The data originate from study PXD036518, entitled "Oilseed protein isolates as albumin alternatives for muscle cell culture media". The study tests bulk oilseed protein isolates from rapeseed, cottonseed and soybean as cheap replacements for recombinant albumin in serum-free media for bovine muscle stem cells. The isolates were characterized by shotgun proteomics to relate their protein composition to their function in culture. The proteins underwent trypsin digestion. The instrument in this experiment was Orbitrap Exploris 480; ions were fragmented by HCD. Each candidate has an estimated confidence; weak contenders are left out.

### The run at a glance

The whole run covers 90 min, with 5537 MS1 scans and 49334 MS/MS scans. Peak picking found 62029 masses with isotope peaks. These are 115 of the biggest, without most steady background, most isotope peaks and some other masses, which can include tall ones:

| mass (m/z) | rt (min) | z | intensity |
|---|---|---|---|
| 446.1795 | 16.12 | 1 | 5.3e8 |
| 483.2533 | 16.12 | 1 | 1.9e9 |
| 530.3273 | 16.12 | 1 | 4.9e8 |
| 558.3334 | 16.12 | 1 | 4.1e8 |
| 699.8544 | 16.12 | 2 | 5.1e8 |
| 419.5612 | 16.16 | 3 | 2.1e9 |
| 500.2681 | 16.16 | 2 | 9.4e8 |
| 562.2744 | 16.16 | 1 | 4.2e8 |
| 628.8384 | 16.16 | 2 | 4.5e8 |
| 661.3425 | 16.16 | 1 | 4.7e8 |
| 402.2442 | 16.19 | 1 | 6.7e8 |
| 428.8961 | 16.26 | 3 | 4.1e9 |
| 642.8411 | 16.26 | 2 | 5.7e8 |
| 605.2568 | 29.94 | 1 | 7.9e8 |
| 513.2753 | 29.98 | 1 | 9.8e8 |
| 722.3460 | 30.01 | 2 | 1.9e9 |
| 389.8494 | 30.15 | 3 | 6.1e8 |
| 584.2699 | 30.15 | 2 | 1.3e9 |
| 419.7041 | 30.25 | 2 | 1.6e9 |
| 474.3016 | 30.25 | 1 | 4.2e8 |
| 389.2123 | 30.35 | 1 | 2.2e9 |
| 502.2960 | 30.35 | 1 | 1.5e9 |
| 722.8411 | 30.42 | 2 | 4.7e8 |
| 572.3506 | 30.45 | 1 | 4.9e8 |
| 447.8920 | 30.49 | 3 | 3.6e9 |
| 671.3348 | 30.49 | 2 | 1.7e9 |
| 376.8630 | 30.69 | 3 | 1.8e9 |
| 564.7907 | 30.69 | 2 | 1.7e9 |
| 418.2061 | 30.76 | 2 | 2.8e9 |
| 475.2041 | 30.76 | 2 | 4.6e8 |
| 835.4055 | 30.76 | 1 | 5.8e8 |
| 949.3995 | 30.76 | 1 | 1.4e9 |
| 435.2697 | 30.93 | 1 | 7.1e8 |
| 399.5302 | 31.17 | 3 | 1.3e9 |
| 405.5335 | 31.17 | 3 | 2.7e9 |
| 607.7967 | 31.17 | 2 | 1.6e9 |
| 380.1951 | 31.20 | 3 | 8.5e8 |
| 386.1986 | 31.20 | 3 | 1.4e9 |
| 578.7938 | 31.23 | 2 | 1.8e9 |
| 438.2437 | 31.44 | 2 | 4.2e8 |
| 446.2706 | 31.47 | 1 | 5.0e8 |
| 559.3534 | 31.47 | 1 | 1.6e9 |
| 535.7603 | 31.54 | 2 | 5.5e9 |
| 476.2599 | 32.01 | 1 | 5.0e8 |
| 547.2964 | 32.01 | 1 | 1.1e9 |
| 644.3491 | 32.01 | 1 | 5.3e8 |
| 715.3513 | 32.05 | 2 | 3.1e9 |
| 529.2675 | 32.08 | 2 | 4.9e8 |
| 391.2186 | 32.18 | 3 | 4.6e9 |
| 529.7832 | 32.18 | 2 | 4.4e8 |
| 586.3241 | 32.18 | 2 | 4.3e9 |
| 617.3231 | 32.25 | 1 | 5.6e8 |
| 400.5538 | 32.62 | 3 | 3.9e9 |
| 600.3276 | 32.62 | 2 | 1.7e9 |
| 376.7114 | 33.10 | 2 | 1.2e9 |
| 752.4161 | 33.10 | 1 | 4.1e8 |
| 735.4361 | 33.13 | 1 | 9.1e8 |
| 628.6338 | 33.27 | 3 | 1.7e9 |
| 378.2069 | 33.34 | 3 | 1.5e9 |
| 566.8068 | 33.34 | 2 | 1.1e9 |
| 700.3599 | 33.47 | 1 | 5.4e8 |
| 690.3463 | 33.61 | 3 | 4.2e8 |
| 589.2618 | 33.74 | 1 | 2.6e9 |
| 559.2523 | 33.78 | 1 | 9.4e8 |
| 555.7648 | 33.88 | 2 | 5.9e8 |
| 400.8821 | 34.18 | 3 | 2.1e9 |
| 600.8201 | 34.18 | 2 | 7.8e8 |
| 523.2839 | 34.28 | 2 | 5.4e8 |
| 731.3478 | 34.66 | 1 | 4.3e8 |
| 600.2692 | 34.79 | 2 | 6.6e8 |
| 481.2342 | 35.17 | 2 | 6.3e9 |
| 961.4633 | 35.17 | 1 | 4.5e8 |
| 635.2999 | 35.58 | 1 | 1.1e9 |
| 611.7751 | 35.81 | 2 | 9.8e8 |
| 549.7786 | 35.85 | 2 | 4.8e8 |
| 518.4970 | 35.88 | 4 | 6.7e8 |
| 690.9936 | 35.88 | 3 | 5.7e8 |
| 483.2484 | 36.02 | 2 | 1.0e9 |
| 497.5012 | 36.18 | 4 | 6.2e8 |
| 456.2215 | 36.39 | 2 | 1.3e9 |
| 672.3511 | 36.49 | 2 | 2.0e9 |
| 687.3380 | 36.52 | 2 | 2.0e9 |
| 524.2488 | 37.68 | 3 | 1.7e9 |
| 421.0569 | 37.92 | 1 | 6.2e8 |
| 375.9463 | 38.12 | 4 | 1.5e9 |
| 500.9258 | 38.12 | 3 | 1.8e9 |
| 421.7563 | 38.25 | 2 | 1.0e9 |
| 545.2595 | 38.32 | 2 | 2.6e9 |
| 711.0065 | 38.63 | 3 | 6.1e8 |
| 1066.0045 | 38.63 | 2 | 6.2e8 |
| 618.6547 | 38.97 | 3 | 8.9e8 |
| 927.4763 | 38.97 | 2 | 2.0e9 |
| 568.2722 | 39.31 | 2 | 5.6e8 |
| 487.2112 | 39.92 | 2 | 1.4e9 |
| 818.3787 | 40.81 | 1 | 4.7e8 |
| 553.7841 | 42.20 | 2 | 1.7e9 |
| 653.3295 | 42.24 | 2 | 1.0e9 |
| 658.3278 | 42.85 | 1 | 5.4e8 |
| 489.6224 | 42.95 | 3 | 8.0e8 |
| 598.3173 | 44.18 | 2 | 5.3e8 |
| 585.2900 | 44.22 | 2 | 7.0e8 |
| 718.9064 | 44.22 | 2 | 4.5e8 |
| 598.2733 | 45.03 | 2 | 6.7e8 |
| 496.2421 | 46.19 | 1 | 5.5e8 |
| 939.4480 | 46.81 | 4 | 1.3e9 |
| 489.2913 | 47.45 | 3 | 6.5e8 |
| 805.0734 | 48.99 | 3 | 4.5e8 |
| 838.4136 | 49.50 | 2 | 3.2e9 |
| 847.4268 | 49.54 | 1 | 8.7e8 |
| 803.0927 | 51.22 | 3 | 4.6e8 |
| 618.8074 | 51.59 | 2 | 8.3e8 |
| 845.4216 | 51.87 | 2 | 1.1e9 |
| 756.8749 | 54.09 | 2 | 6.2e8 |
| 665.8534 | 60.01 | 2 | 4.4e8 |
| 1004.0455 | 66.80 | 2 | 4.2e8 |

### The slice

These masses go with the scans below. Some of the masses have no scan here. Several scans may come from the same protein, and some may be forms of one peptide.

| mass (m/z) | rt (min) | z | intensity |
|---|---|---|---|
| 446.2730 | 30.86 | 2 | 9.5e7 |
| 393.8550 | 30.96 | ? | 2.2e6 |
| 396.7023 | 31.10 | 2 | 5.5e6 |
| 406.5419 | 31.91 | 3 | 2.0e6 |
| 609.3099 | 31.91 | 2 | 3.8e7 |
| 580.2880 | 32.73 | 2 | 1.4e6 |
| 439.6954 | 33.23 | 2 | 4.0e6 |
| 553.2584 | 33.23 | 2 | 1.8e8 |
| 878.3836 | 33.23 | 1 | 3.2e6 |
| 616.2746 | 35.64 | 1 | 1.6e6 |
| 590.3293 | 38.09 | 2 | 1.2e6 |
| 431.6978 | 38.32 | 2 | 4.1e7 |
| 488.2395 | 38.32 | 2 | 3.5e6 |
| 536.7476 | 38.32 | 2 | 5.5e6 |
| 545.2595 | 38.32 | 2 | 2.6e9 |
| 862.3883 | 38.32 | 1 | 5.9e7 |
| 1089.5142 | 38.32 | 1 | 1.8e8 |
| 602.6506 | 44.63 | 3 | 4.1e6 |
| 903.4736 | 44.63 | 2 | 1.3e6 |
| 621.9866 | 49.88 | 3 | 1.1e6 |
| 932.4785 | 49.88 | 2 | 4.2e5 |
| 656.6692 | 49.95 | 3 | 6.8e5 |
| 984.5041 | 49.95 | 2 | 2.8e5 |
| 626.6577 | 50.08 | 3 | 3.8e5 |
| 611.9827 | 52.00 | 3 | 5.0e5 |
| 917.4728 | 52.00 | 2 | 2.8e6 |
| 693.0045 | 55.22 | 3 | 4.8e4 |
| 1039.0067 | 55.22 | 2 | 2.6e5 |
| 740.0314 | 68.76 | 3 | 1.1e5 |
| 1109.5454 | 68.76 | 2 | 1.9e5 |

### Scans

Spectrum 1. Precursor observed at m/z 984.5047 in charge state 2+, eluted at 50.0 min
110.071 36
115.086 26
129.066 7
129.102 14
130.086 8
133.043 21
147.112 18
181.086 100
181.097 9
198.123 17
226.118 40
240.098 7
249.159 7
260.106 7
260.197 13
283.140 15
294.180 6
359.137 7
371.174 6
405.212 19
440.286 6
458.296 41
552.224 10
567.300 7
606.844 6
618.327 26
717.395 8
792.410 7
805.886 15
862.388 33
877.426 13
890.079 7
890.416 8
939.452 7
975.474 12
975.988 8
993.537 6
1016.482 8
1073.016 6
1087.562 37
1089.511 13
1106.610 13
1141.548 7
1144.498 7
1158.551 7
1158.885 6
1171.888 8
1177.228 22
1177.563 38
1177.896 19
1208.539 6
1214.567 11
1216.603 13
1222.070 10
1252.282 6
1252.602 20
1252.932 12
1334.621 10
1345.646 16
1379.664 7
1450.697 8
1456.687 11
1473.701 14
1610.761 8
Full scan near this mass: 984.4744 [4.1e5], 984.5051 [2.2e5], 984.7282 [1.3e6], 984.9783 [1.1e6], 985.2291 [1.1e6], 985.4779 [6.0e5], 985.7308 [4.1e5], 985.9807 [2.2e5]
Possible peptides:
1. IYQIAK[Hex]NLPNVC[Carbamidomethyl]NMK, 90%
Annotation: 129.102 (y1-H2O), 130.086 (y1-NH3), 133.043 (imm. C(cam)), 147.112 (y1), 249.159 (a2), 405.212 (b3), 552.224 (y4), 862.388 (y7), 975.474 (y8), 975.988 (parent-NH3^2), 1089.511 (y9), 1106.610 (b8), 1379.664 (y10), 1450.697 (y11)

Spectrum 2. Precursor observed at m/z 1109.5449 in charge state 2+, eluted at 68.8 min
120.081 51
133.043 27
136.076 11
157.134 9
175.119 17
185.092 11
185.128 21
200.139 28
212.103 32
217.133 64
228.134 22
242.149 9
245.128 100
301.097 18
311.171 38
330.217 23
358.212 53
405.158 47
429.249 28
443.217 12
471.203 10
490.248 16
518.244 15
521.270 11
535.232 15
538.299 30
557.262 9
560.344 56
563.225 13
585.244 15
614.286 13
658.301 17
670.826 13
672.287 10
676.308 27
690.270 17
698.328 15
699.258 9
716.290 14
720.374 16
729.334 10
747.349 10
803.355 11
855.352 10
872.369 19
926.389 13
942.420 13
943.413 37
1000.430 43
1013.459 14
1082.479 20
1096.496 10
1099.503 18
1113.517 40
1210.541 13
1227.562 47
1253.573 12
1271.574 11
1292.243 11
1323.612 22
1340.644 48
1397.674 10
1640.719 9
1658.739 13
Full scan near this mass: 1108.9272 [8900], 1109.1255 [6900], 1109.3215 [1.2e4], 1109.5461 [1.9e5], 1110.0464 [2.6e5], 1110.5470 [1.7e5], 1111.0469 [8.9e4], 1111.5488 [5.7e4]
Possible peptides:
1. NLPNVC[Carbamidomethyl]NMK[Formyl]QIGTC[Carbamidomethyl]PFIAI, 90%
Annotation: 120.081 (imm. F), 133.043 (imm. C(cam)), 185.128 (y2-H2O), 200.139 (a2), 228.134 (b2), 311.171 (internal PNV), 358.212 (internal PFI), 405.158 (internal C[Carbamidomethyl]PF), 429.249 (internal PFIA), 471.203 (internal PNVC[Carbamidomethyl]), 518.244 (internal C[Carbamidomethyl]PFI), 521.270 (b5-NH3), 538.299 (b5), 560.344 (y5), 585.244 (internal PNVC[Carbamidomethyl]N), 614.286 (b10^2), 670.826 (b11^2), 698.328 (b6), 720.374 (y6), 926.389 (b8-NH3), 943.413 (b8), 1082.479 (b9-NH3), 1099.503 (b9), 1210.541 (b10-NH3), 1227.562 (b10), 1323.612 (b11-NH3), 1340.644 (b11), 1397.674 (b12), 1640.719 (b14-H2O), 1658.739 (b14)

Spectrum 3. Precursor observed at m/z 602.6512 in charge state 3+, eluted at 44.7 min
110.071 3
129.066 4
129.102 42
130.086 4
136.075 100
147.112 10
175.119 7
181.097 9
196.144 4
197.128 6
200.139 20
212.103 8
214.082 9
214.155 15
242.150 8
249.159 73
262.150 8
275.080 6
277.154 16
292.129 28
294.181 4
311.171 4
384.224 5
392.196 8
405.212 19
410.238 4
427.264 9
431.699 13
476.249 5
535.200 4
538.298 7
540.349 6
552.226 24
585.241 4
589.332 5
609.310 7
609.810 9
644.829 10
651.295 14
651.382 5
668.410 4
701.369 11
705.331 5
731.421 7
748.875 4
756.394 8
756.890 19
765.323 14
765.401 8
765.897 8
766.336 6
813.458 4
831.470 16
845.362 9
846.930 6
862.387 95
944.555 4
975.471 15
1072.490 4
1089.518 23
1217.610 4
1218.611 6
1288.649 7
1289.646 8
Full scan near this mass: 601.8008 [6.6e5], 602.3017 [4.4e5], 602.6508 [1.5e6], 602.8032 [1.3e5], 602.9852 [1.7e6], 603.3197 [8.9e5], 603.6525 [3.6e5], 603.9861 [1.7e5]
Compared with scan 1, the neutral mass is about 162.06 Da lighter. The peaks in common include that scan's b3, y1, y4, y7, y8 and y9. Moved by the same mass: that scan's b8 to 944.555, y10 to 1217.610, y11 to 1288.649.
Possible peptides:
1. IYQIAKNLPNVC[Carbamidomethyl]NMK, 99%
Annotation: 129.102 (y1-H2O), 130.086 (y1-NH3), 136.075 (imm. Y), 147.112 (y1), 200.139 (internal AK), 212.103 (internal PN), 214.155 (internal QI-CO), 242.150 (internal QI), 249.159 (a2), 275.080 (internal C[Carbamidomethyl]N), 277.154 (b2), 292.129 (internal YQ), 311.171 (internal PNV), 392.196 (y3), 405.212 (b3), 427.264 (internal IAKN), 431.699 (y7^2), 476.249 (internal YQIA), 535.200 (y4-NH3), 552.226 (y4), 585.241 (internal PNVC[Carbamidomethyl]N), 589.332 (b5), 609.310 (y10^2), 609.810 (y10^2 iso1), 644.829 (y11^2), 651.295 (y5), 701.369 (y12^2), 756.890 (y13-NH3^2), 765.401 (y13^2), 765.897 (y13^2 iso1), 813.458 (b7-H2O), 831.470 (b7), 845.362 (y7-NH3), 846.930 (y14^2), 862.387 (y7), 944.555 (b8), 975.471 (y8), 1072.490 (y9-NH3), 1089.518 (y9), 1217.610 (y10), 1218.611 (y10 iso1), 1288.649 (y11), 1289.646 (y11 iso1)

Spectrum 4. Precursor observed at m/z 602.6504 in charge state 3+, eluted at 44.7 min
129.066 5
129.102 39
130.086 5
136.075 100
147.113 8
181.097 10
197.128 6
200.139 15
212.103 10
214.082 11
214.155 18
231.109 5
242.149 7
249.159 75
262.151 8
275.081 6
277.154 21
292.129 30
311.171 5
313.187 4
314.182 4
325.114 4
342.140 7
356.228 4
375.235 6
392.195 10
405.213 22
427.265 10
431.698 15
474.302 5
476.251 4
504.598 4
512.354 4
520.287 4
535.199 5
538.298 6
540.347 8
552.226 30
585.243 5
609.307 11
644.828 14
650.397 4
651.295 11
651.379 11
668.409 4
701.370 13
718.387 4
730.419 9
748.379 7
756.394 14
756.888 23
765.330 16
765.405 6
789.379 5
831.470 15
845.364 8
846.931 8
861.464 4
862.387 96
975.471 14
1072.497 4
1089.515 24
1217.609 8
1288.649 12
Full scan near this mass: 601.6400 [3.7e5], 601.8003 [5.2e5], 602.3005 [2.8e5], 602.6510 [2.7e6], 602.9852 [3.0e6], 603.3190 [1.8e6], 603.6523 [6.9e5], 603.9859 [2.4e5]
The same precursor as scan 3 and at about the same time. The peaks in common include scan 3's y9, y10, y10^2, y11, y11^2, y12^2, y13^2 and y14^2.
Possible peptides:
1. IYQIAKNLPNVC[Carbamidomethyl]NMK, 99%
Annotation: 129.102 (y1-H2O), 130.086 (y1-NH3), 136.075 (imm. Y), 147.113 (y1), 200.139 (internal AK), 212.103 (internal PN), 214.155 (internal QI-CO), 242.149 (internal QI), 249.159 (a2), 275.081 (internal C[Carbamidomethyl]N), 277.154 (b2), 292.129 (internal YQ), 311.171 (internal PNV), 313.187 (internal QIA), 314.182 (internal AKN), 356.228 (internal KNL), 392.195 (y3), 405.213 (b3), 427.265 (internal IAKN), 431.698 (y7^2), 476.251 (internal YQIA), 535.199 (y4-NH3), 552.226 (y4), 585.243 (internal PNVC[Carbamidomethyl]N), 609.307 (y10^2), 644.828 (y11^2), 651.295 (y5), 701.370 (y12^2), 756.888 (y13-NH3^2), 765.330 (y6), 765.405 (y13^2), 831.470 (b7), 845.364 (y7-NH3), 846.931 (y14^2), 862.387 (y7), 975.471 (y8), 1072.497 (y9-NH3), 1089.515 (y9), 1217.609 (y10), 1288.649 (y11)

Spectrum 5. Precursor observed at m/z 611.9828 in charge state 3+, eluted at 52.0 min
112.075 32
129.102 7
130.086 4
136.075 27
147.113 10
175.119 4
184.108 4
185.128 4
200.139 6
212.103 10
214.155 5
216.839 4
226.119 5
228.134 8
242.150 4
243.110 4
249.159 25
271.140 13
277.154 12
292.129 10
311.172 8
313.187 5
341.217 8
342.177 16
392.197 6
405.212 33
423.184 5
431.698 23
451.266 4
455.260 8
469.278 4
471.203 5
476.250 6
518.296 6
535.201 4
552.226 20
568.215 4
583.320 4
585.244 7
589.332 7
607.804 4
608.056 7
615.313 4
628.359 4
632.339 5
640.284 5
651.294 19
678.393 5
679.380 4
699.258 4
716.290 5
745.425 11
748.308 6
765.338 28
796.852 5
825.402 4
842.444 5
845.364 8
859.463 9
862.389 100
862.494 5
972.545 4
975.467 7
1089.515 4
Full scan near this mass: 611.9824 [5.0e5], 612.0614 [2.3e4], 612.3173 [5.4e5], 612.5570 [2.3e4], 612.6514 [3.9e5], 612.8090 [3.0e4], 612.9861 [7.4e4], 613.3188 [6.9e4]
Relative to scan 3, the neutral mass is about 27.99 Da heavier. Shared peaks include that scan's y1, y3, y4, y5, y7, y7^2, y8 and y9. Moved by the same mass: that scan's b7 to 859.463, b8 to 972.545.
Possible peptides:
1. IYQIAK[Formyl]NLPNVC[Carbamidomethyl]NMK, 90%
Annotation: 129.102 (y1-H2O), 130.086 (y1-NH3), 136.075 (imm. Y), 147.113 (y1), 184.108 (internal PN-CO), 185.128 (internal IA), 200.139 (internal AK[Formyl]-CO), 212.103 (internal PN), 214.155 (internal QI-CO), 228.134 (internal AK[Formyl]), 242.150 (internal QI), 249.159 (a2), 271.140 (internal K[Formyl]N), 277.154 (b2), 292.129 (internal YQ), 311.172 (internal PNV), 313.187 (internal QIA), 341.217 (internal IAK[Formyl]), 342.177 (internal AK[Formyl]N), 392.197 (y3), 405.212 (b3), 423.184 (y7-NH3^2), 431.698 (y7^2), 455.260 (internal IAK[Formyl]N), 469.278 (internal QIAK[Formyl]), 471.203 (internal PNVC[Carbamidomethyl]), 476.250 (internal YQIA), 518.296 (b4), 535.201 (y4-NH3), 552.226 (y4), 583.320 (b10-H2O^2), 585.244 (internal PNVC[Carbamidomethyl]N), 589.332 (b5), 651.294 (y5), 745.425 (b6), 748.308 (y6-NH3), 765.338 (y6), 842.444 (b7-NH3), 845.364 (y7-NH3), 859.463 (b7), 862.389 (y7), 972.545 (b8), 975.467 (y8), 1089.515 (y9)

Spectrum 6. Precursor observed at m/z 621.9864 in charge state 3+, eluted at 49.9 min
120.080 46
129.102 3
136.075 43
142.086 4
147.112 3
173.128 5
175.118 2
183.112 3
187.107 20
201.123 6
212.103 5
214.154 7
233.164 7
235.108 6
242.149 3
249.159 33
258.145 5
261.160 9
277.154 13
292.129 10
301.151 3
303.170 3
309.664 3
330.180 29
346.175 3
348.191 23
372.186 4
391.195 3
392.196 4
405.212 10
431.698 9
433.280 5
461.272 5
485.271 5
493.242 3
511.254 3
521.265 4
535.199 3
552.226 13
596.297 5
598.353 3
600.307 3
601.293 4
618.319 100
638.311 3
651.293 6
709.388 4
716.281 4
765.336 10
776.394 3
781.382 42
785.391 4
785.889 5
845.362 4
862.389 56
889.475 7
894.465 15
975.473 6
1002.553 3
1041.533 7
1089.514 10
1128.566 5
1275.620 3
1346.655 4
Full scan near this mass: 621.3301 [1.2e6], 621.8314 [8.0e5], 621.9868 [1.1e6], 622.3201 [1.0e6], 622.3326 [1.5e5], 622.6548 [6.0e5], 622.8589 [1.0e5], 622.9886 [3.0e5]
Against scan 3, this peptide measures about 58.01 Da heavier. Recurring here: scan 3's y1, y3, y4, y5, y7, y7^2, y8 and y9. Moved by the same mass, divided by the ion's charge: scan 3's b7 to 889.475, b8 to 1002.553, y10 to 1275.620, y10^2 to 638.311, y11 to 1346.655.
Possible peptides:
1. IYQIAK[Carboxymethyl]NLPNVC[Carbamidomethyl]NMK, 75%
2. something else, 25%
Annotation: 129.102 (y1-H2O), 136.075 (imm. Y), 147.112 (y1), 249.159 (a2), 277.154 (b2), 372.186 (internal AK[Carboxymethyl]N), 392.196 (y3), 405.212 (b3), 431.698 (y7^2), 485.271 (internal IAK[Carboxymethyl]N), 535.199 (y4-NH3), 552.226 (y4), 638.311 (y10^2), 651.293 (y5), 716.281 (internal PNVC[Carbamidomethyl]NM), 765.336 (y6), 785.391 (b13-NH3^2), 785.889 (y13-NH3^2), 845.362 (y7-NH3), 862.389 (y7), 889.475 (b7), 975.473 (y8), 1002.553 (b8), 1089.514 (y9), 1275.620 (y10), 1346.655 (y11)

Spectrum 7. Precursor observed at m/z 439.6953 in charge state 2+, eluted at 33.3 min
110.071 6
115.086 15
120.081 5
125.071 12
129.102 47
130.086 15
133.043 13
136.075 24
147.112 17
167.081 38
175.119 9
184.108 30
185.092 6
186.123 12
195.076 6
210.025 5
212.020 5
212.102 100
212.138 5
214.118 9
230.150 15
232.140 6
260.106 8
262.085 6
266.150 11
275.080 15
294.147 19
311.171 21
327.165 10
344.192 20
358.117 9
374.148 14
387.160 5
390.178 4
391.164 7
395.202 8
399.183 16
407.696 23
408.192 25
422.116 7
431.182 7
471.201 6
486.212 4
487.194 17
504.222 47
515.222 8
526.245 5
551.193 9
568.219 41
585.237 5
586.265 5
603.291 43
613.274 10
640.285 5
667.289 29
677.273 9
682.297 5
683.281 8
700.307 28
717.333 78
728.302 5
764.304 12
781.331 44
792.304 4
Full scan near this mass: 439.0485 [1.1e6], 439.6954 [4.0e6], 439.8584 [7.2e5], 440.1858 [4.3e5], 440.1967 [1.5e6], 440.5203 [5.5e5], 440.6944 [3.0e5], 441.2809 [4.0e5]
Possible peptides:
1. PNVC[Carbamidomethyl]NM[Oxidation]K, 99%
Annotation: 129.102 (y1-H2O), 130.086 (y1-NH3), 133.043 (imm. C(cam)), 147.112 (y1), 184.108 (a2), 195.076 (b2-NH3), 212.102 (b2), 230.150 (y2-CH4SO), 294.147 (y2), 311.171 (b3), 344.192 (y3-CH4SO), 374.148 (internal NVC[Carbamidomethyl]), 390.178 (y3-H2O), 407.696 (parent-CH4SO^2), 408.192 (y3), 422.116 (internal C[Carbamidomethyl]NM[Oxidation]), 431.182 (parent-NH3^2), 471.201 (b4), 504.222 (y4-CH4SO), 551.193 (y4-NH3), 568.219 (y4), 603.291 (y5-CH4SO), 667.289 (y5), 717.333 (y6-CH4SO), 764.304 (y6-NH3), 781.331 (y6)

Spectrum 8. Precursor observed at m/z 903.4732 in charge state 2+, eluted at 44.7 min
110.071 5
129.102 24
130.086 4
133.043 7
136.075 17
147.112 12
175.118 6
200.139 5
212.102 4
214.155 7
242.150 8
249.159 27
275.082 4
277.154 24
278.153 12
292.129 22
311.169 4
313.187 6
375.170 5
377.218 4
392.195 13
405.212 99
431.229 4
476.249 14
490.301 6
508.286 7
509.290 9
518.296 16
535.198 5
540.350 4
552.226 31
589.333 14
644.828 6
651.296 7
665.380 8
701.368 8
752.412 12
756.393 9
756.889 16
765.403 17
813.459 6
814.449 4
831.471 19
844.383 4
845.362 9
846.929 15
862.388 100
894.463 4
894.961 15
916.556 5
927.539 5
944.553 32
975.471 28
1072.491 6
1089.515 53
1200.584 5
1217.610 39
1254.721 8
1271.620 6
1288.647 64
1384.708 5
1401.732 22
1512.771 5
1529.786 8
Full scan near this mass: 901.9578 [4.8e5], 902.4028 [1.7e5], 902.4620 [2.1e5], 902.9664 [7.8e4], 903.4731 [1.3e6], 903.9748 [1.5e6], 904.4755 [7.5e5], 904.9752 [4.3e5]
The same neutral mass as scan 3, at another charge and at about the same time. The peaks in common include that scan's y8, y9, y10, y11, y11^2, y12^2, y13^2 and y14^2.
Possible peptides:
1. IYQIAKNLPNVC[Carbamidomethyl]NMK, 99%
Annotation: 129.102 (y1-H2O), 130.086 (y1-NH3), 133.043 (imm. C(cam)), 136.075 (imm. Y), 147.112 (y1), 200.139 (internal AK), 212.102 (internal PN), 214.155 (internal QI-CO), 242.150 (internal QI), 249.159 (a2), 275.082 (internal C[Carbamidomethyl]N), 277.154 (b2), 278.153 (y2), 292.129 (internal YQ), 311.169 (internal PNV), 313.187 (internal QIA), 375.170 (y3-NH3), 377.218 (a3), 392.195 (y3), 405.212 (b3), 476.249 (internal YQIA), 490.301 (a4), 518.296 (b4), 535.198 (y4-NH3), 552.226 (y4), 589.333 (b5), 644.828 (y11^2), 651.296 (y5), 701.368 (y12^2), 756.889 (y13-NH3^2), 765.403 (y13^2), 813.459 (b7-H2O), 814.449 (b7-NH3), 831.471 (b7), 845.362 (y7-NH3), 846.929 (y14^2), 862.388 (y7), 894.463 (parent-H2O^2), 894.961 (parent-NH3^2), 916.556 (a8), 944.553 (b8), 975.471 (y8), 1072.491 (y9-NH3), 1089.515 (y9), 1200.584 (y10-NH3), 1217.610 (y10), 1254.721 (b11), 1271.620 (y11-NH3), 1288.647 (y11), 1384.708 (y12-NH3), 1401.732 (y12), 1512.771 (y13-NH3), 1529.786 (y13)

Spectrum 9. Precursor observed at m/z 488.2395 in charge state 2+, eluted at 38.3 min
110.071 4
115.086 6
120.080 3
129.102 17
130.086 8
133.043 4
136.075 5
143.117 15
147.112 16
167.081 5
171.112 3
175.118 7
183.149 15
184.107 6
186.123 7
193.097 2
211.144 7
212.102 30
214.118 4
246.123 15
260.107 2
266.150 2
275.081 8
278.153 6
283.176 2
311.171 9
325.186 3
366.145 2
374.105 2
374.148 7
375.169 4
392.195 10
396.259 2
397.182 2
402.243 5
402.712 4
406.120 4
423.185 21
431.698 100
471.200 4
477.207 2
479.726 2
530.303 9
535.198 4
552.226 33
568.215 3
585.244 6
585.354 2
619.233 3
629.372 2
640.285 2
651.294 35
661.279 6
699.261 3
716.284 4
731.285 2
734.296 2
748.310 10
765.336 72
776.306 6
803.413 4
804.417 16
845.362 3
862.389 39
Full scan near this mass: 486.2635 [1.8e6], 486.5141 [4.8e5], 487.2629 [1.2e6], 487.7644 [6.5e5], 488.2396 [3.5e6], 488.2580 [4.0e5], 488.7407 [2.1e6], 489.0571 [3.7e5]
Relative to scan 4, the neutral mass is about 830.46 Da lighter. The peaks in common include that scan's y1, y3, y4, y5, y6, y7 and y7^2.
Possible peptides:
1. LPNVC[Carbamidomethyl]NMK, 99%
Annotation: 129.102 (y1-H2O), 130.086 (y1-NH3), 133.043 (imm. C(cam)), 147.112 (y1), 183.149 (a2), 184.107 (internal PN-CO), 186.123 (internal NV-CO), 211.144 (b2), 212.102 (internal PN), 214.118 (internal NV), 260.107 (internal VC[Carbamidomethyl]), 275.081 (internal C[Carbamidomethyl]N), 278.153 (y2), 311.171 (internal PNV), 325.186 (b3), 374.148 (internal NVC[Carbamidomethyl]), 375.169 (y3-NH3), 392.195 (y3), 406.120 (internal C[Carbamidomethyl]NM), 423.185 (y7-NH3^2), 431.698 (y7^2), 471.200 (internal PNVC[Carbamidomethyl]), 479.726 (parent-NH3^2), 535.198 (y4-NH3), 552.226 (y4), 585.244 (internal PNVC[Carbamidomethyl]N), 651.294 (y5), 716.284 (internal PNVC[Carbamidomethyl]NM), 748.310 (y6-NH3), 765.336 (y6), 845.362 (y7-NH3), 862.389 (y7)

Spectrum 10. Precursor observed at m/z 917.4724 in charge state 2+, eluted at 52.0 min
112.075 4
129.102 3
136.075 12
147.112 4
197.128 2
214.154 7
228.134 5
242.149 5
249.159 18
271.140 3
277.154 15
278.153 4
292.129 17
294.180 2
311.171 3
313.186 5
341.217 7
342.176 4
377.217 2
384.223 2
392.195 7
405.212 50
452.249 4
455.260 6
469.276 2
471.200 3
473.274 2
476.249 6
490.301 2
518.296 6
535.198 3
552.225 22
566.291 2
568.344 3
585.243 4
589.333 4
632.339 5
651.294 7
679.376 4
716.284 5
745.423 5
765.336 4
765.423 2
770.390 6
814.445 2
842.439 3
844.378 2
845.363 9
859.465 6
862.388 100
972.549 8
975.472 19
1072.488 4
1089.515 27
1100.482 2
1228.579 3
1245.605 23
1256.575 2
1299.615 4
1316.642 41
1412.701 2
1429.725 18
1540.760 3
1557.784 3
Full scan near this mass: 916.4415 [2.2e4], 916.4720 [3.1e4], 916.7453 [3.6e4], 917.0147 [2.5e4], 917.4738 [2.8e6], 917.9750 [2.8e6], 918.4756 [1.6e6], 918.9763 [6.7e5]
The same neutral mass as scan 5, at another charge and at about the same time. Shared peaks include scan 5's y1, y3, y4, y5, y6, y7, y8 and y9.
Possible peptides:
1. IYQIAK[Formyl]NLPNVC[Carbamidomethyl]NMK, 90%
Annotation: 129.102 (y1-H2O), 136.075 (imm. Y), 147.112 (y1), 214.154 (internal QI-CO), 228.134 (internal AK[Formyl]), 242.149 (internal QI), 249.159 (a2), 271.140 (internal K[Formyl]N), 277.154 (b2), 278.153 (y2), 292.129 (internal YQ), 311.171 (internal PNV), 313.186 (internal QIA), 341.217 (internal IAK[Formyl]), 342.176 (internal AK[Formyl]N), 377.217 (a3), 384.223 (internal K[Formyl]NL), 392.195 (y3), 405.212 (b3), 455.260 (internal IAK[Formyl]N), 469.276 (internal QIAK[Formyl]), 471.200 (internal PNVC[Carbamidomethyl]), 476.249 (internal YQIA), 490.301 (a4), 518.296 (b4), 535.198 (y4-NH3), 552.225 (y4), 585.243 (internal PNVC[Carbamidomethyl]N), 589.333 (b5), 651.294 (y5), 716.284 (internal PNVC[Carbamidomethyl]NM), 745.423 (b6), 765.336 (y6), 770.390 (b13-NH3^2), 842.439 (b7-NH3), 845.363 (y7-NH3), 859.465 (b7), 862.388 (y7), 972.549 (b8), 975.472 (y8), 1072.488 (y9-NH3), 1089.515 (y9), 1228.579 (y10-NH3), 1245.605 (y10), 1299.615 (y11-NH3), 1316.642 (y11), 1412.701 (y12-NH3), 1429.725 (y12), 1540.760 (y13-NH3), 1557.784 (y13)

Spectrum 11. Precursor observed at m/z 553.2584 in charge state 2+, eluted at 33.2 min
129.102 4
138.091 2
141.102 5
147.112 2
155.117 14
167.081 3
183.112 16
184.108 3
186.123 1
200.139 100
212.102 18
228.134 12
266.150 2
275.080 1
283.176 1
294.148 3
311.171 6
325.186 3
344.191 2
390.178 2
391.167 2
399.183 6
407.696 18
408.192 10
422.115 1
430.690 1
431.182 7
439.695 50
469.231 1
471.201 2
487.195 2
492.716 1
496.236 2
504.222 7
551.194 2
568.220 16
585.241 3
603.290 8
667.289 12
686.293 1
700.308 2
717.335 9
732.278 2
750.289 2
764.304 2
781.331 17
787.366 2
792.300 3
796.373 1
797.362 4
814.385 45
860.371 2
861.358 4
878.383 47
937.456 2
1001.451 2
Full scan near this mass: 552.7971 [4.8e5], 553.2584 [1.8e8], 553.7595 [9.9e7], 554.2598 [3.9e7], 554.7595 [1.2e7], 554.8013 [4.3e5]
Against scan 7, this peptide measures about 227.13 Da heavier. The two peak together, so the shorter may have broken off the longer in the ion source. The peaks in common include that scan's y1, y2, y3, y4, y5 and y6.
Possible peptides:
1. NLPNVC[Carbamidomethyl]NM[Oxidation]K, 99%
Annotation: 129.102 (y1-H2O), 147.112 (y1), 184.108 (internal PN-CO), 200.139 (a2), 212.102 (internal PN), 228.134 (b2), 275.080 (internal C[Carbamidomethyl]N), 294.148 (y2), 311.171 (internal PNV), 325.186 (b3), 344.191 (y3-CH4SO), 390.178 (y3-H2O), 391.167 (y6^2), 407.696 (y7-CH4SO^2), 408.192 (y3), 422.115 (internal C[Carbamidomethyl]NM[Oxidation]), 431.182 (y7-NH3^2), 439.695 (y7^2), 471.201 (internal PNVC[Carbamidomethyl]), 496.236 (y8^2), 504.222 (y4-CH4SO), 551.194 (y4-NH3), 568.220 (y4), 585.241 (internal PNVC[Carbamidomethyl]N), 603.290 (y5-CH4SO), 667.289 (y5), 717.335 (y6-CH4SO), 732.278 (internal PNVC[Carbamidomethyl]NM[Oxidation]), 764.304 (y6-NH3), 781.331 (y6), 814.385 (y7-CH4SO), 861.358 (y7-NH3), 878.383 (y7)

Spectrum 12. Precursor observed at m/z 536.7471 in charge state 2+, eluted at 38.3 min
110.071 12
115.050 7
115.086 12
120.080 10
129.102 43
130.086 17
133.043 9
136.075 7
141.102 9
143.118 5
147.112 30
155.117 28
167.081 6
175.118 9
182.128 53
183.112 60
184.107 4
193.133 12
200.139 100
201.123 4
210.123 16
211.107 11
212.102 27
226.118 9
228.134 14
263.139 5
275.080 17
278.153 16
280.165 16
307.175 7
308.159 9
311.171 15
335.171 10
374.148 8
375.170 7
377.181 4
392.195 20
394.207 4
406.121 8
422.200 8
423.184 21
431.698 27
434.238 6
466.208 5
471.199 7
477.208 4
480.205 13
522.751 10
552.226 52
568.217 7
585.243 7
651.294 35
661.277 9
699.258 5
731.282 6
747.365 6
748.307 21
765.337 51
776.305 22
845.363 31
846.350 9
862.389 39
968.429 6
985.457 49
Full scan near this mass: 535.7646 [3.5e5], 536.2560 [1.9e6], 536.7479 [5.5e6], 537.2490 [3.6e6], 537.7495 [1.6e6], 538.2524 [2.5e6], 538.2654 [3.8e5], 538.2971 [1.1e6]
Possible peptides: not identified

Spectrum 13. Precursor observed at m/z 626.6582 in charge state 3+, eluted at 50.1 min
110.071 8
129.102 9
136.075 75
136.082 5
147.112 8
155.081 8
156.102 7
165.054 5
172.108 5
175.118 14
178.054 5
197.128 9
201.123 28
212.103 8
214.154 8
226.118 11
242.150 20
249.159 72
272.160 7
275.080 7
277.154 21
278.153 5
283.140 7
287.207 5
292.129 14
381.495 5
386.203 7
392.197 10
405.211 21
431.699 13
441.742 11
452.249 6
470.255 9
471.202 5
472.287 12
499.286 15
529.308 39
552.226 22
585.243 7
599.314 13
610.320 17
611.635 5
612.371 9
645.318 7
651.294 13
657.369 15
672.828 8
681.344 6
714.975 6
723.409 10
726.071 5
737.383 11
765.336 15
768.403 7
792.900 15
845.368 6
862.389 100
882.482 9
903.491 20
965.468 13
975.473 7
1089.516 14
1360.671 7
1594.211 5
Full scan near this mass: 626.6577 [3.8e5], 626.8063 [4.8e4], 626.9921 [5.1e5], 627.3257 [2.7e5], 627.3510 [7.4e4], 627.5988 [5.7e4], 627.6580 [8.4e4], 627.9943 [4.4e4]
Compared with scan 8, the neutral mass is about 72.02 Da heavier. The peaks in common include that scan's y1, y2, y3, y4, y5, y7, y8 and y9. Moved by the same mass, divided by the ion's charge: that scan's b7 to 903.491, y11 to 1360.671, y12^2 to 737.383.
Possible peptides:
1. IYQIAK[Lactyl]NLPNVC[Carbamidomethyl]NMK, 75%
2. something else, 25%
Annotation: 129.102 (y1-H2O), 136.075 (imm. Y), 147.112 (y1), 212.103 (internal PN), 214.154 (internal QI-CO), 242.150 (internal QI), 249.159 (a2), 272.160 (internal AK[Lactyl]), 275.080 (internal C[Carbamidomethyl]N), 277.154 (b2), 278.153 (y2), 292.129 (internal YQ), 386.203 (internal AK[Lactyl]N), 392.197 (y3), 405.211 (b3), 431.699 (y7^2), 452.249 (b7^2), 471.202 (internal PNVC[Carbamidomethyl]), 499.286 (internal IAK[Lactyl]N), 552.226 (y4), 585.243 (internal PNVC[Carbamidomethyl]N), 645.318 (y10^2), 651.294 (y5), 737.383 (y12^2), 765.336 (y6), 792.900 (y13-NH3^2), 845.368 (y7-NH3), 862.389 (y7), 903.491 (b7), 975.473 (y8), 1089.516 (y9), 1360.671 (y11)

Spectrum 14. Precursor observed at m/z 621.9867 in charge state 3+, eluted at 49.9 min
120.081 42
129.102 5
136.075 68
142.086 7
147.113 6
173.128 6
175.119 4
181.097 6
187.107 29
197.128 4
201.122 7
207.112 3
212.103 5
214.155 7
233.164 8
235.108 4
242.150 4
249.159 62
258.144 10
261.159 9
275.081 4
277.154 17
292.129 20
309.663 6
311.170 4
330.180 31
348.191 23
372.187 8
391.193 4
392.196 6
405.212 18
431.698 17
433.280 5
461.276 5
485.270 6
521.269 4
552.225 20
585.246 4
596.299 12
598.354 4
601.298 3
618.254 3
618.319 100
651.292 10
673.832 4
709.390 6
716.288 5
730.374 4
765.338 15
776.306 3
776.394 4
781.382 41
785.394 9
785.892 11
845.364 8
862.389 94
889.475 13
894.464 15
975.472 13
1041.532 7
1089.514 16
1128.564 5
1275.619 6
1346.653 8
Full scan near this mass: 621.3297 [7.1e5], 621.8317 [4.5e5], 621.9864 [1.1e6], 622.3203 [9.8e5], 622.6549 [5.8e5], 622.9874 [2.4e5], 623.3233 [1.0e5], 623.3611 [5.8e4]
Against scan 8, the neutral mass is about 58.01 Da heavier. Recurring here: that scan's b3, y1, y3, y4, y5, y7, y8 and y9. Moved by the same mass, divided by the ion's charge: that scan's b7 to 889.475, y10 to 1275.619, y11 to 1346.653, y11^2 to 673.832, y12^2 to 730.374.
Possible peptides:
1. IYQIAK[Carboxymethyl]NLPNVC[Carbamidomethyl]NMK, 75%
2. something else, 25%
Annotation: 129.102 (y1-H2O), 136.075 (imm. Y), 147.113 (y1), 212.103 (internal PN), 214.155 (internal QI-CO), 242.150 (internal QI), 249.159 (a2), 258.144 (internal AK[Carboxymethyl]), 275.081 (internal C[Carbamidomethyl]N), 277.154 (b2), 292.129 (internal YQ), 311.170 (internal PNV), 372.187 (internal AK[Carboxymethyl]N), 392.196 (y3), 405.212 (b3), 431.698 (y7^2), 485.270 (internal IAK[Carboxymethyl]N), 552.225 (y4), 585.246 (internal PNVC[Carbamidomethyl]N), 651.292 (y5), 673.832 (y11^2), 716.288 (internal PNVC[Carbamidomethyl]NM), 730.374 (y12^2), 765.338 (y6), 785.394 (b13-NH3^2), 785.892 (y13-NH3^2), 845.364 (y7-NH3), 862.389 (y7), 889.475 (b7), 975.472 (y8), 1089.514 (y9), 1275.619 (y10), 1346.653 (y11)

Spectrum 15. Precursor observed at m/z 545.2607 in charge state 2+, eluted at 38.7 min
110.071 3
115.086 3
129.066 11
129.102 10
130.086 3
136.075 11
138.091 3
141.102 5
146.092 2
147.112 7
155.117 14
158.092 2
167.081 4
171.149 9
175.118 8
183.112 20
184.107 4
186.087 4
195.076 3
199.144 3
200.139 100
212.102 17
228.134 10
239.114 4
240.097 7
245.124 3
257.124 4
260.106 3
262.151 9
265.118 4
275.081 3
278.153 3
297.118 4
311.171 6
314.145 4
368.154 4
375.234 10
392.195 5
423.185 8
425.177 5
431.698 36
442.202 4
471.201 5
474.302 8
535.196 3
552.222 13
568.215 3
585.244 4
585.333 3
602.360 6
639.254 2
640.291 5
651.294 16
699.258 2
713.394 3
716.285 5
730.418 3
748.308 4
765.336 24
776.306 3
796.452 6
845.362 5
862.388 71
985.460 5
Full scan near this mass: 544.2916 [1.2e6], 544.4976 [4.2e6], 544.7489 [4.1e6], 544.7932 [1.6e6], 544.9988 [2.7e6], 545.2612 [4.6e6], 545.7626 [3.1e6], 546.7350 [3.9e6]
Against scan 11, this peptide measures about 16.00 Da lighter. Recurring here: that scan's b2 and y1. Moved by the same mass: scan 11's y2 to 278.153, y3 to 392.195, y4 to 552.222, y5 to 651.294, y6 to 765.336.
Possible peptides:
1. NLPNVC[Carbamidomethyl]NMK, 99%
Annotation: 129.102 (y1-H2O), 130.086 (y1-NH3), 147.112 (y1), 184.107 (internal PN-CO), 200.139 (a2), 212.102 (internal PN), 228.134 (b2), 260.106 (internal VC[Carbamidomethyl]), 275.081 (internal C[Carbamidomethyl]N), 278.153 (y2), 311.171 (internal PNV), 392.195 (y3), 423.185 (y7-NH3^2), 431.698 (y7^2), 471.201 (internal PNVC[Carbamidomethyl]), 535.196 (y4-NH3), 552.222 (y4), 585.244 (internal PNVC[Carbamidomethyl]N), 651.294 (y5), 716.285 (internal PNVC[Carbamidomethyl]NM), 748.308 (y6-NH3), 765.336 (y6), 845.362 (y7-NH3), 862.388 (y7)

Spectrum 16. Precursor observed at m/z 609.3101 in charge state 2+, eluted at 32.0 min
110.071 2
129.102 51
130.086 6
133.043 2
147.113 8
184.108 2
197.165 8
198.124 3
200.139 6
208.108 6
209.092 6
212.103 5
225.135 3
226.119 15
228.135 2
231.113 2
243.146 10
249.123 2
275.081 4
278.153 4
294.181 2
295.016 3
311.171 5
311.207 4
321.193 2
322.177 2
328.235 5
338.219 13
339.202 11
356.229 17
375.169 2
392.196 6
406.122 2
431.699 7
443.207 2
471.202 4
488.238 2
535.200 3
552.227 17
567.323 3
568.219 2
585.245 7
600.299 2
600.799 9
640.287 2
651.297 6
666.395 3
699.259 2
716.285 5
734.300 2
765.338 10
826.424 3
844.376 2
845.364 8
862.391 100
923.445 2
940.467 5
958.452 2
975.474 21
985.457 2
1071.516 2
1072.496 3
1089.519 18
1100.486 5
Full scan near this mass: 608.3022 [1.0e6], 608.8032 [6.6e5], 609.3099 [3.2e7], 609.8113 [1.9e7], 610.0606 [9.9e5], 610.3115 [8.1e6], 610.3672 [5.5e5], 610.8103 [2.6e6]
Compared with scan 15, the neutral mass is about 128.10 Da heavier. Shared peaks include scan 15's y1, y2, y3, y4, y5, y6, y7 and y7^2. Moved by the same mass: scan 15's b2 to 356.229 (b3 here).
Possible peptides:
1. KNLPNVC[Carbamidomethyl]NMK, 99%
Annotation: 129.102 (y1-H2O), 130.086 (y1-NH3), 133.043 (imm. C(cam)), 147.113 (y1), 184.108 (internal PN-CO), 200.139 (internal NL-CO), 212.103 (internal PN), 225.135 (b2-H2O), 226.119 (b2-NH3), 228.135 (internal NL), 243.146 (b2), 275.081 (internal C[Carbamidomethyl]N), 278.153 (y2), 311.171 (internal PNV), 328.235 (a3), 338.219 (b3-H2O), 339.202 (b3-NH3), 356.229 (b3), 375.169 (y3-NH3), 392.196 (y3), 406.122 (internal C[Carbamidomethyl]NM), 431.699 (y7^2), 471.202 (internal PNVC[Carbamidomethyl]), 488.238 (y8^2), 535.200 (y4-NH3), 552.227 (y4), 567.323 (b5), 585.245 (internal PNVC[Carbamidomethyl]N), 600.299 (parent-H2O^2), 600.799 (parent-NH3^2), 651.297 (y5), 666.395 (b6), 716.285 (internal PNVC[Carbamidomethyl]NM), 765.338 (y6), 826.424 (b7), 845.364 (y7-NH3), 862.391 (y7), 923.445 (b8-NH3), 940.467 (b8), 958.452 (y8-NH3), 975.474 (y8), 1071.516 (b9), 1072.496 (y9-NH3), 1089.519 (y9)

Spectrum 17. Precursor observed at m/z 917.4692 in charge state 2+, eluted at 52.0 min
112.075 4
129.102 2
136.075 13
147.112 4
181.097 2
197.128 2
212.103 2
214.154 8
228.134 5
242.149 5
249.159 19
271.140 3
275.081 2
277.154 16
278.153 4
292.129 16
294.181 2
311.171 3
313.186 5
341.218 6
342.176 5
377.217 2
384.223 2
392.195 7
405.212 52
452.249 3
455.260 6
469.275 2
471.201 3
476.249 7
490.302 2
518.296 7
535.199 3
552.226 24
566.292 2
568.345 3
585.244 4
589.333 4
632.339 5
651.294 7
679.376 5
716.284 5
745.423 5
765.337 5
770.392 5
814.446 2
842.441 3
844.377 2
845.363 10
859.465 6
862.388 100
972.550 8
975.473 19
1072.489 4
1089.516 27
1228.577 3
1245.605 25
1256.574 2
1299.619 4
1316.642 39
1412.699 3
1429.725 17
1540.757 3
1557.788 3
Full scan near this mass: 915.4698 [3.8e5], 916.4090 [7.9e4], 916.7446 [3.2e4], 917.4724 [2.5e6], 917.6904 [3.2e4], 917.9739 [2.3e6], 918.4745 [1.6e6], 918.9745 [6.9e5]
Same neutral mass as scan 5, at another charge and at about the same time. Recurring here: scan 5's y1, y3, y4, y5, y6, y7, y8 and y9.
Possible peptides:
1. IYQIAK[Formyl]NLPNVC[Carbamidomethyl]NMK, 90%
Annotation: 129.102 (y1-H2O), 136.075 (imm. Y), 147.112 (y1), 212.103 (internal PN), 214.154 (internal QI-CO), 228.134 (internal AK[Formyl]), 242.149 (internal QI), 249.159 (a2), 271.140 (internal K[Formyl]N), 275.081 (internal C[Carbamidomethyl]N), 277.154 (b2), 278.153 (y2), 292.129 (internal YQ), 311.171 (internal PNV), 313.186 (internal QIA), 341.218 (internal IAK[Formyl]), 342.176 (internal AK[Formyl]N), 377.217 (a3), 384.223 (internal K[Formyl]NL), 392.195 (y3), 405.212 (b3), 455.260 (internal IAK[Formyl]N), 469.275 (internal QIAK[Formyl]), 471.201 (internal PNVC[Carbamidomethyl]), 476.249 (internal YQIA), 490.302 (a4), 518.296 (b4), 535.199 (y4-NH3), 552.226 (y4), 585.244 (internal PNVC[Carbamidomethyl]N), 589.333 (b5), 651.294 (y5), 716.284 (internal PNVC[Carbamidomethyl]NM), 745.423 (b6), 765.337 (y6), 842.441 (b7-NH3), 845.363 (y7-NH3), 859.465 (b7), 862.388 (y7), 972.550 (b8), 975.473 (y8), 1072.489 (y9-NH3), 1089.516 (y9), 1228.577 (y10-NH3), 1245.605 (y10), 1299.619 (y11-NH3), 1316.642 (y11), 1412.699 (y12-NH3), 1429.725 (y12), 1540.757 (y13-NH3), 1557.788 (y13)

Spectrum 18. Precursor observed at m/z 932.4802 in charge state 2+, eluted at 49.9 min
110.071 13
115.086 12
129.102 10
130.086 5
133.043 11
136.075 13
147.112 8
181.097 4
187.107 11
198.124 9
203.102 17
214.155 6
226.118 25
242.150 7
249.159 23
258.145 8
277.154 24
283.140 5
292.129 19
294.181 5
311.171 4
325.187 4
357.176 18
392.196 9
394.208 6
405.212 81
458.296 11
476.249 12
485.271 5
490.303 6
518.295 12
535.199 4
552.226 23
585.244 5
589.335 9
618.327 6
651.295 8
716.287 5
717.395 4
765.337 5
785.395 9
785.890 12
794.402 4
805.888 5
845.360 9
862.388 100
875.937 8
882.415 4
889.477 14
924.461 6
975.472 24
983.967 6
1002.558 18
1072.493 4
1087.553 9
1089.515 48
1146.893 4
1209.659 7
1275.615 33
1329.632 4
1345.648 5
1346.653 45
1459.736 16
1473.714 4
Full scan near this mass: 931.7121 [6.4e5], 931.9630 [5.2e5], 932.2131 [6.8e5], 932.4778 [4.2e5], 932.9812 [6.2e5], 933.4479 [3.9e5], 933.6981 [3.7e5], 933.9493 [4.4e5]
Relative to scan 8, this peptide measures about 58.01 Da heavier. Shared peaks include scan 8's b5, y1, y3, y4, y5, y7, y8 and y9. Moved by the same mass: that scan's b7 to 889.477, b8 to 1002.558, y10 to 1275.615, y11 to 1346.653, y12 to 1459.736.
Possible peptides:
1. IYQIAK[Carboxymethyl]NLPNVC[Carbamidomethyl]NMK, 75%
2. something else, 25%
Annotation: 129.102 (y1-H2O), 130.086 (y1-NH3), 133.043 (imm. C(cam)), 136.075 (imm. Y), 147.112 (y1), 214.155 (internal QI-CO), 242.150 (internal QI), 249.159 (a2), 258.145 (internal AK[Carboxymethyl]), 277.154 (b2), 292.129 (internal YQ), 311.171 (internal PNV), 325.187 (internal NLP), 392.196 (y3), 405.212 (b3), 476.249 (internal YQIA), 485.271 (internal IAK[Carboxymethyl]N), 490.303 (a4), 518.295 (b4), 535.199 (y4-NH3), 552.226 (y4), 585.244 (internal PNVC[Carbamidomethyl]N), 589.335 (b5), 651.295 (y5), 716.287 (internal PNVC[Carbamidomethyl]NM), 765.337 (y6), 785.395 (b13-NH3^2), 785.890 (y13-NH3^2), 794.402 (y13^2), 845.360 (y7-NH3), 862.388 (y7), 875.937 (y14^2), 889.477 (b7), 975.472 (y8), 1002.558 (b8), 1072.493 (y9-NH3), 1089.515 (y9), 1275.615 (y10), 1329.632 (y11-NH3), 1346.653 (y11), 1459.736 (y12)

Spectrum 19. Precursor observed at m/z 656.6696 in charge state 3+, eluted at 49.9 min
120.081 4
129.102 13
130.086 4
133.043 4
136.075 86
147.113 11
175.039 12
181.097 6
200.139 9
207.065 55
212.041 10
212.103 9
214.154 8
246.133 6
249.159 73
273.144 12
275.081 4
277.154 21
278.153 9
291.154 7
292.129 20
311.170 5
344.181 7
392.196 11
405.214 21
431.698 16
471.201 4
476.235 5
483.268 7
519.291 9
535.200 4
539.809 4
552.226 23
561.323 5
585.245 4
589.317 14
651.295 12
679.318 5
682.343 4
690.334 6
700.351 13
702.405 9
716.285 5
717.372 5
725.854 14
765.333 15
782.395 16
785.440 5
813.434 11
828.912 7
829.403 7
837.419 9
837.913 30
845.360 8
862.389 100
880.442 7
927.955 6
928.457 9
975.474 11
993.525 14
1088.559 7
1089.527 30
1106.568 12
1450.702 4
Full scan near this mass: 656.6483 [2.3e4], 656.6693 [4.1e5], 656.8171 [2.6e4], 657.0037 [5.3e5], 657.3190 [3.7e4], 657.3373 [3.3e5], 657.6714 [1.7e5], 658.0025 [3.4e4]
Same neutral mass as scan 1, at another charge and at about the same time. Shared peaks include scan 1's b3, y1, y4, y7, y8 and y11.
Possible peptides:
1. IYQIAK[Hex]NLPNVC[Carbamidomethyl]NMK, 80%
2. something else, 20%
Annotation: 129.102 (y1-H2O), 130.086 (y1-NH3), 133.043 (imm. C(cam)), 136.075 (imm. Y), 147.113 (y1), 212.103 (internal PN), 249.159 (a2), 275.081 (internal C[Carbamidomethyl]N), 277.154 (b2), 278.153 (y2), 292.129 (internal YQ), 311.170 (internal PNV), 392.196 (y3), 405.214 (b3), 431.698 (y7^2), 471.201 (internal PNVC[Carbamidomethyl]), 476.235 (internal AK[Hex]N), 535.200 (y4-NH3), 552.226 (y4), 585.245 (internal PNVC[Carbamidomethyl]N), 589.317 (internal IAK[Hex]N), 651.295 (y5), 690.334 (y10^2), 716.285 (internal PNVC[Carbamidomethyl]NM), 725.854 (y11^2), 765.333 (y6), 782.395 (y12^2), 837.419 (b13-NH3^2), 837.913 (y13-NH3^2), 845.360 (y7-NH3), 862.389 (y7), 927.955 (y14^2), 928.457 (y14^2 iso1), 975.474 (y8), 993.525 (b7), 1450.702 (y11)

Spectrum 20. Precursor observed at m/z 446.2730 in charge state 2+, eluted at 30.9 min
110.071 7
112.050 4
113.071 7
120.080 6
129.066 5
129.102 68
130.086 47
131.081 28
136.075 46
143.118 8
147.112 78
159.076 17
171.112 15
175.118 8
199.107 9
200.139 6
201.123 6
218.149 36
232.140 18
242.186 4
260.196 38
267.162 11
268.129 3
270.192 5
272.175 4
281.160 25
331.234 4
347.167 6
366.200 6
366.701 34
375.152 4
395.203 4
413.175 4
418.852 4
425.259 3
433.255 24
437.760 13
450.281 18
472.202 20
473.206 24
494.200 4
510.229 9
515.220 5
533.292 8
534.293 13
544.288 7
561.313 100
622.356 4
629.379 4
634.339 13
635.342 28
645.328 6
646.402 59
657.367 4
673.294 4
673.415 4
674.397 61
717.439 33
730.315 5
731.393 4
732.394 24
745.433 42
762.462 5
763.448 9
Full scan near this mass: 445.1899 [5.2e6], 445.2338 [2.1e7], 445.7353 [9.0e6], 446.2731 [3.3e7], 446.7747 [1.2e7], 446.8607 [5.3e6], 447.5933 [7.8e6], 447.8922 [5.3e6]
Possible peptides:
1. RIYQIAK, 95%
Annotation: 129.102 (y1-H2O), 130.086 (y1-NH3), 136.075 (imm. Y), 147.112 (y1), 200.139 (y2-H2O), 201.123 (y2-NH3), 218.149 (y2), 270.192 (b2), 281.160 (b4^2), 331.234 (y3), 433.255 (b3), 437.760 (parent-NH3^2), 544.288 (b4-NH3), 561.313 (b4), 622.356 (y5), 646.402 (a5), 657.367 (b5-NH3), 674.397 (b5), 717.439 (a6), 745.433 (b6)

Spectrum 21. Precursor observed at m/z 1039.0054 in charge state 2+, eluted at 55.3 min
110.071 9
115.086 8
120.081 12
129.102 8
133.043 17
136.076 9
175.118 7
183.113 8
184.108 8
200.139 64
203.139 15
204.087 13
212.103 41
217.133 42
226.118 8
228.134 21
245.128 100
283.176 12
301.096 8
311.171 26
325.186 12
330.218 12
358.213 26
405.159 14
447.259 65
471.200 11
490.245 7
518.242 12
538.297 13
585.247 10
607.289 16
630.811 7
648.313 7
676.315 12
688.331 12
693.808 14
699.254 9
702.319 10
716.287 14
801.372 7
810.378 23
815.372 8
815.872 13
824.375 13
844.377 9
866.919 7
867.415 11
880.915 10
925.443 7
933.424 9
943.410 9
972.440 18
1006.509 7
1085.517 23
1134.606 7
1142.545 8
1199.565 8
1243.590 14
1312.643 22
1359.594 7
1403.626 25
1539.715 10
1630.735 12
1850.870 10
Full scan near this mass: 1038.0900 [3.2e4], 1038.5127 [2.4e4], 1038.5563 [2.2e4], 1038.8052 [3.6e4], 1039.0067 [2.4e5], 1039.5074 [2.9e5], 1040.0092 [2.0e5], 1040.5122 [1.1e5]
Compared with scan 15, this peptide measures about 987.49 Da heavier. The peaks in common include scan 15's b2. Moved by the same mass, divided by the ion's charge: that scan's y1 to 1134.606 (y10 here), y4 to 1539.715 (y13 here), y7^2 to 925.443 (y16^2 here).
Possible peptides:
1. NLPNVC[Carbamidomethyl]NMKQIGTC[Carbamidomethyl]PFIA, 99%
Annotation: 120.081 (imm. F), 133.043 (imm. C(cam)), 200.139 (a2), 203.139 (y2), 228.134 (b2), 311.171 (internal PNV), 325.186 (b3), 358.213 (internal PFI), 405.159 (internal C[Carbamidomethyl]PF), 447.259 (y4), 471.200 (internal PNVC[Carbamidomethyl]), 518.242 (internal C[Carbamidomethyl]PFI), 538.297 (b5), 585.247 (internal PNVC[Carbamidomethyl]N), 607.289 (y5), 648.313 (b11-NH3^2), 716.287 (internal PNVC[Carbamidomethyl]NM), 815.872 (b14^2), 925.443 (y16^2), 943.410 (b8), 1006.509 (y9), 1134.606 (y10), 1199.565 (b10), 1312.643 (b11), 1539.715 (y13), 1630.735 (b14)

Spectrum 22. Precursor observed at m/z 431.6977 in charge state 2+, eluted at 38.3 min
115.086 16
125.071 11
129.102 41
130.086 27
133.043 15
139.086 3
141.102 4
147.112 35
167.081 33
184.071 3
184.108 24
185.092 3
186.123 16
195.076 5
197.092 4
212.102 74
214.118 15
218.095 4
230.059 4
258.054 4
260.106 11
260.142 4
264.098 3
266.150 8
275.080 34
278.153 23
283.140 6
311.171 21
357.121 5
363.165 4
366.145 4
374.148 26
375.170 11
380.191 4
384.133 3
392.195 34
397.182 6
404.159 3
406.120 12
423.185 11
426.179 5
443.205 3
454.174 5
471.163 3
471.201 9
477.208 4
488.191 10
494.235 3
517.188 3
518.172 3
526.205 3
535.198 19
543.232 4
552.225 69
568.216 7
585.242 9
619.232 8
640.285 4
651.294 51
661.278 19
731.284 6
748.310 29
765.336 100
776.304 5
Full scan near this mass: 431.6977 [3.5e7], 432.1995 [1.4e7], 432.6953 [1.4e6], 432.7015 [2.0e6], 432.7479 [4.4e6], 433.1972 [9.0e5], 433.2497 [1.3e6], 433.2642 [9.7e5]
Compared with scan 7, the neutral mass is about 16.00 Da lighter. Recurring here: scan 7's b2, b3, b4 and y1. Moved by the same mass: scan 7's y2 to 278.153, y3 to 392.195, y4 to 552.225, y5 to 651.294, y6 to 765.336.
Possible peptides:
1. PNVC[Carbamidomethyl]NMK, 99%
Annotation: 129.102 (y1-H2O), 130.086 (y1-NH3), 133.043 (imm. C(cam)), 147.112 (y1), 184.108 (a2), 186.123 (internal NV-CO), 195.076 (b2-NH3), 212.102 (b2), 214.118 (internal NV), 260.106 (internal VC[Carbamidomethyl]), 260.142 (y2-H2O), 275.080 (internal C[Carbamidomethyl]N), 278.153 (y2), 311.171 (b3), 374.148 (internal NVC[Carbamidomethyl]), 375.170 (y3-NH3), 392.195 (y3), 406.120 (internal C[Carbamidomethyl]NM), 423.185 (parent-NH3^2), 443.205 (a4), 454.174 (b4-NH3), 471.201 (b4), 488.191 (internal NVC[Carbamidomethyl]N), 535.198 (y4-NH3), 552.225 (y4), 568.216 (b5-NH3), 585.242 (b5), 651.294 (y5), 748.310 (y6-NH3), 765.336 (y6)

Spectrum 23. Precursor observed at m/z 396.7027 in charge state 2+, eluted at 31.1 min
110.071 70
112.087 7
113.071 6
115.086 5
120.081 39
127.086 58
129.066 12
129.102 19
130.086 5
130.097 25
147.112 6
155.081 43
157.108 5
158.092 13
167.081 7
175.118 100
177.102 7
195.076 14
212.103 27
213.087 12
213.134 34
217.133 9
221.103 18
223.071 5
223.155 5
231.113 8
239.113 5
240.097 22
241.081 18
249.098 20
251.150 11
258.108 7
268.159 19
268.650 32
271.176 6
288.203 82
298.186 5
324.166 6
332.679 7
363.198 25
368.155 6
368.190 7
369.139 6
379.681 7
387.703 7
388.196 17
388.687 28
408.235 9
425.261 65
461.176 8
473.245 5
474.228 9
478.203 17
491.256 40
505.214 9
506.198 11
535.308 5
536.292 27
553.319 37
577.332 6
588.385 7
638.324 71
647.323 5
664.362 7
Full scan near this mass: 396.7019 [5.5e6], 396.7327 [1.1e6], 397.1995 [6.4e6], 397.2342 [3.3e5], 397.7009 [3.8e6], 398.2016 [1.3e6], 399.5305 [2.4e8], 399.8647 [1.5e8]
Possible peptides:
1. GPFQSTR, 98%
Annotation: 112.087 (imm. R-NH3), 120.081 (imm. F), 127.086 (a2), 155.081 (b2), 157.108 (y1-H2O), 158.092 (y1-NH3), 175.118 (y1), 363.198 (y3), 368.190 (y6^2), 473.245 (y4-H2O), 474.228 (y4-NH3), 491.256 (y4), 638.324 (y5)

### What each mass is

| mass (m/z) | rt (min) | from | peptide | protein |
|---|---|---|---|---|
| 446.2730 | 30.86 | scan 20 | RIYQIAK | Napin-1A (P24565) |
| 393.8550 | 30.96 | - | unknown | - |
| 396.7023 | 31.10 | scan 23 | GPFQSTR | Napin-1A (P24565) |
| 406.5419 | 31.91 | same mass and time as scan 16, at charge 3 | KNLPNVC[Carbamidomethyl]NMK | Napin-1A (P24565) |
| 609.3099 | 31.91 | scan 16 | KNLPNVC[Carbamidomethyl]NMK | Napin-1A (P24565) |
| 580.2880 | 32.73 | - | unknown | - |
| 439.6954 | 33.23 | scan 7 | PNVC[Carbamidomethyl]NM[Oxidation]K | Napin-1A (P24565) |
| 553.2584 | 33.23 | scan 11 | NLPNVC[Carbamidomethyl]NM[Oxidation]K | Napin-1A (P24565) |
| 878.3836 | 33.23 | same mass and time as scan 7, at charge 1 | PNVC[Carbamidomethyl]NM[Oxidation]K | Napin-1A (P24565) |
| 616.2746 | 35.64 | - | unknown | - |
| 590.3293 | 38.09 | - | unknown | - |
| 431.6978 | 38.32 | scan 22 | PNVC[Carbamidomethyl]NMK | Napin-1A (P24565) |
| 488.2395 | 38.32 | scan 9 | LPNVC[Carbamidomethyl]NMK | Napin-1A (P24565) |
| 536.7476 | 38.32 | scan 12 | unknown | - |
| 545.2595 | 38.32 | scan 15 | NLPNVC[Carbamidomethyl]NMK | Napin-1A (P24565) |
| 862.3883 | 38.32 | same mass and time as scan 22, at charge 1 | PNVC[Carbamidomethyl]NMK | Napin-1A (P24565) |
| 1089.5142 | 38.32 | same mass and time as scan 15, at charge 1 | NLPNVC[Carbamidomethyl]NMK | Napin-1A (P24565) |
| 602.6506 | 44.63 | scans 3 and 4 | IYQIAKNLPNVC[Carbamidomethyl]NMK | Napin-1A (P24565) |
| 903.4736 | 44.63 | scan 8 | IYQIAKNLPNVC[Carbamidomethyl]NMK | Napin-1A (P24565) |
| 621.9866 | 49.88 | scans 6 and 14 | IYQIAK[Carboxymethyl]NLPNVC[Carbamidomethyl]NMK (uncertain) | Napin-1A (P24565), if the peptide is right |
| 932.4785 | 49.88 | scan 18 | IYQIAK[Carboxymethyl]NLPNVC[Carbamidomethyl]NMK (uncertain) | Napin-1A (P24565), if the peptide is right |
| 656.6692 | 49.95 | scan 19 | IYQIAK[Hex]NLPNVC[Carbamidomethyl]NMK (uncertain) | Napin-1A (P24565), if the peptide is right |
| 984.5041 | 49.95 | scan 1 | IYQIAK[Hex]NLPNVC[Carbamidomethyl]NMK | Napin-1A (P24565) |
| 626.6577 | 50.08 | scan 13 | IYQIAK[Lactyl]NLPNVC[Carbamidomethyl]NMK (uncertain) | Napin-1A (P24565), if the peptide is right |
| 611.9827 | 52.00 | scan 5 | IYQIAK[Formyl]NLPNVC[Carbamidomethyl]NMK | Napin-1A (P24565) |
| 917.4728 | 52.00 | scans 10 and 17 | IYQIAK[Formyl]NLPNVC[Carbamidomethyl]NMK | Napin-1A (P24565) |
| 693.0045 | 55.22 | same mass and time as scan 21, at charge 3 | NLPNVC[Carbamidomethyl]NMKQIGTC[Carbamidomethyl]PFIA | Napin-1A (P24565) |
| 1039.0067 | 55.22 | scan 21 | NLPNVC[Carbamidomethyl]NMKQIGTC[Carbamidomethyl]PFIA | Napin-1A (P24565) |
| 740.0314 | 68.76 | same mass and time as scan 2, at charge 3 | NLPNVC[Carbamidomethyl]NMK[Formyl]QIGTC[Carbamidomethyl]PFIAI | Napin-1A (P24565) |
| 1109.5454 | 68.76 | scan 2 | NLPNVC[Carbamidomethyl]NMK[Formyl]QIGTC[Carbamidomethyl]PFIAI | Napin-1A (P24565) |

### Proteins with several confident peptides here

- Scans 1, 2, 3, 4, 5, 7, 8, 9, 10, 11, 15, 16, 17, 20, 21, 22 and 23: 9 peptides of Napin-1A (P24565). These scans cover residues 75-106 of its 110 residues. Scans 6, 13, 14, 18 and 19 may belong here too.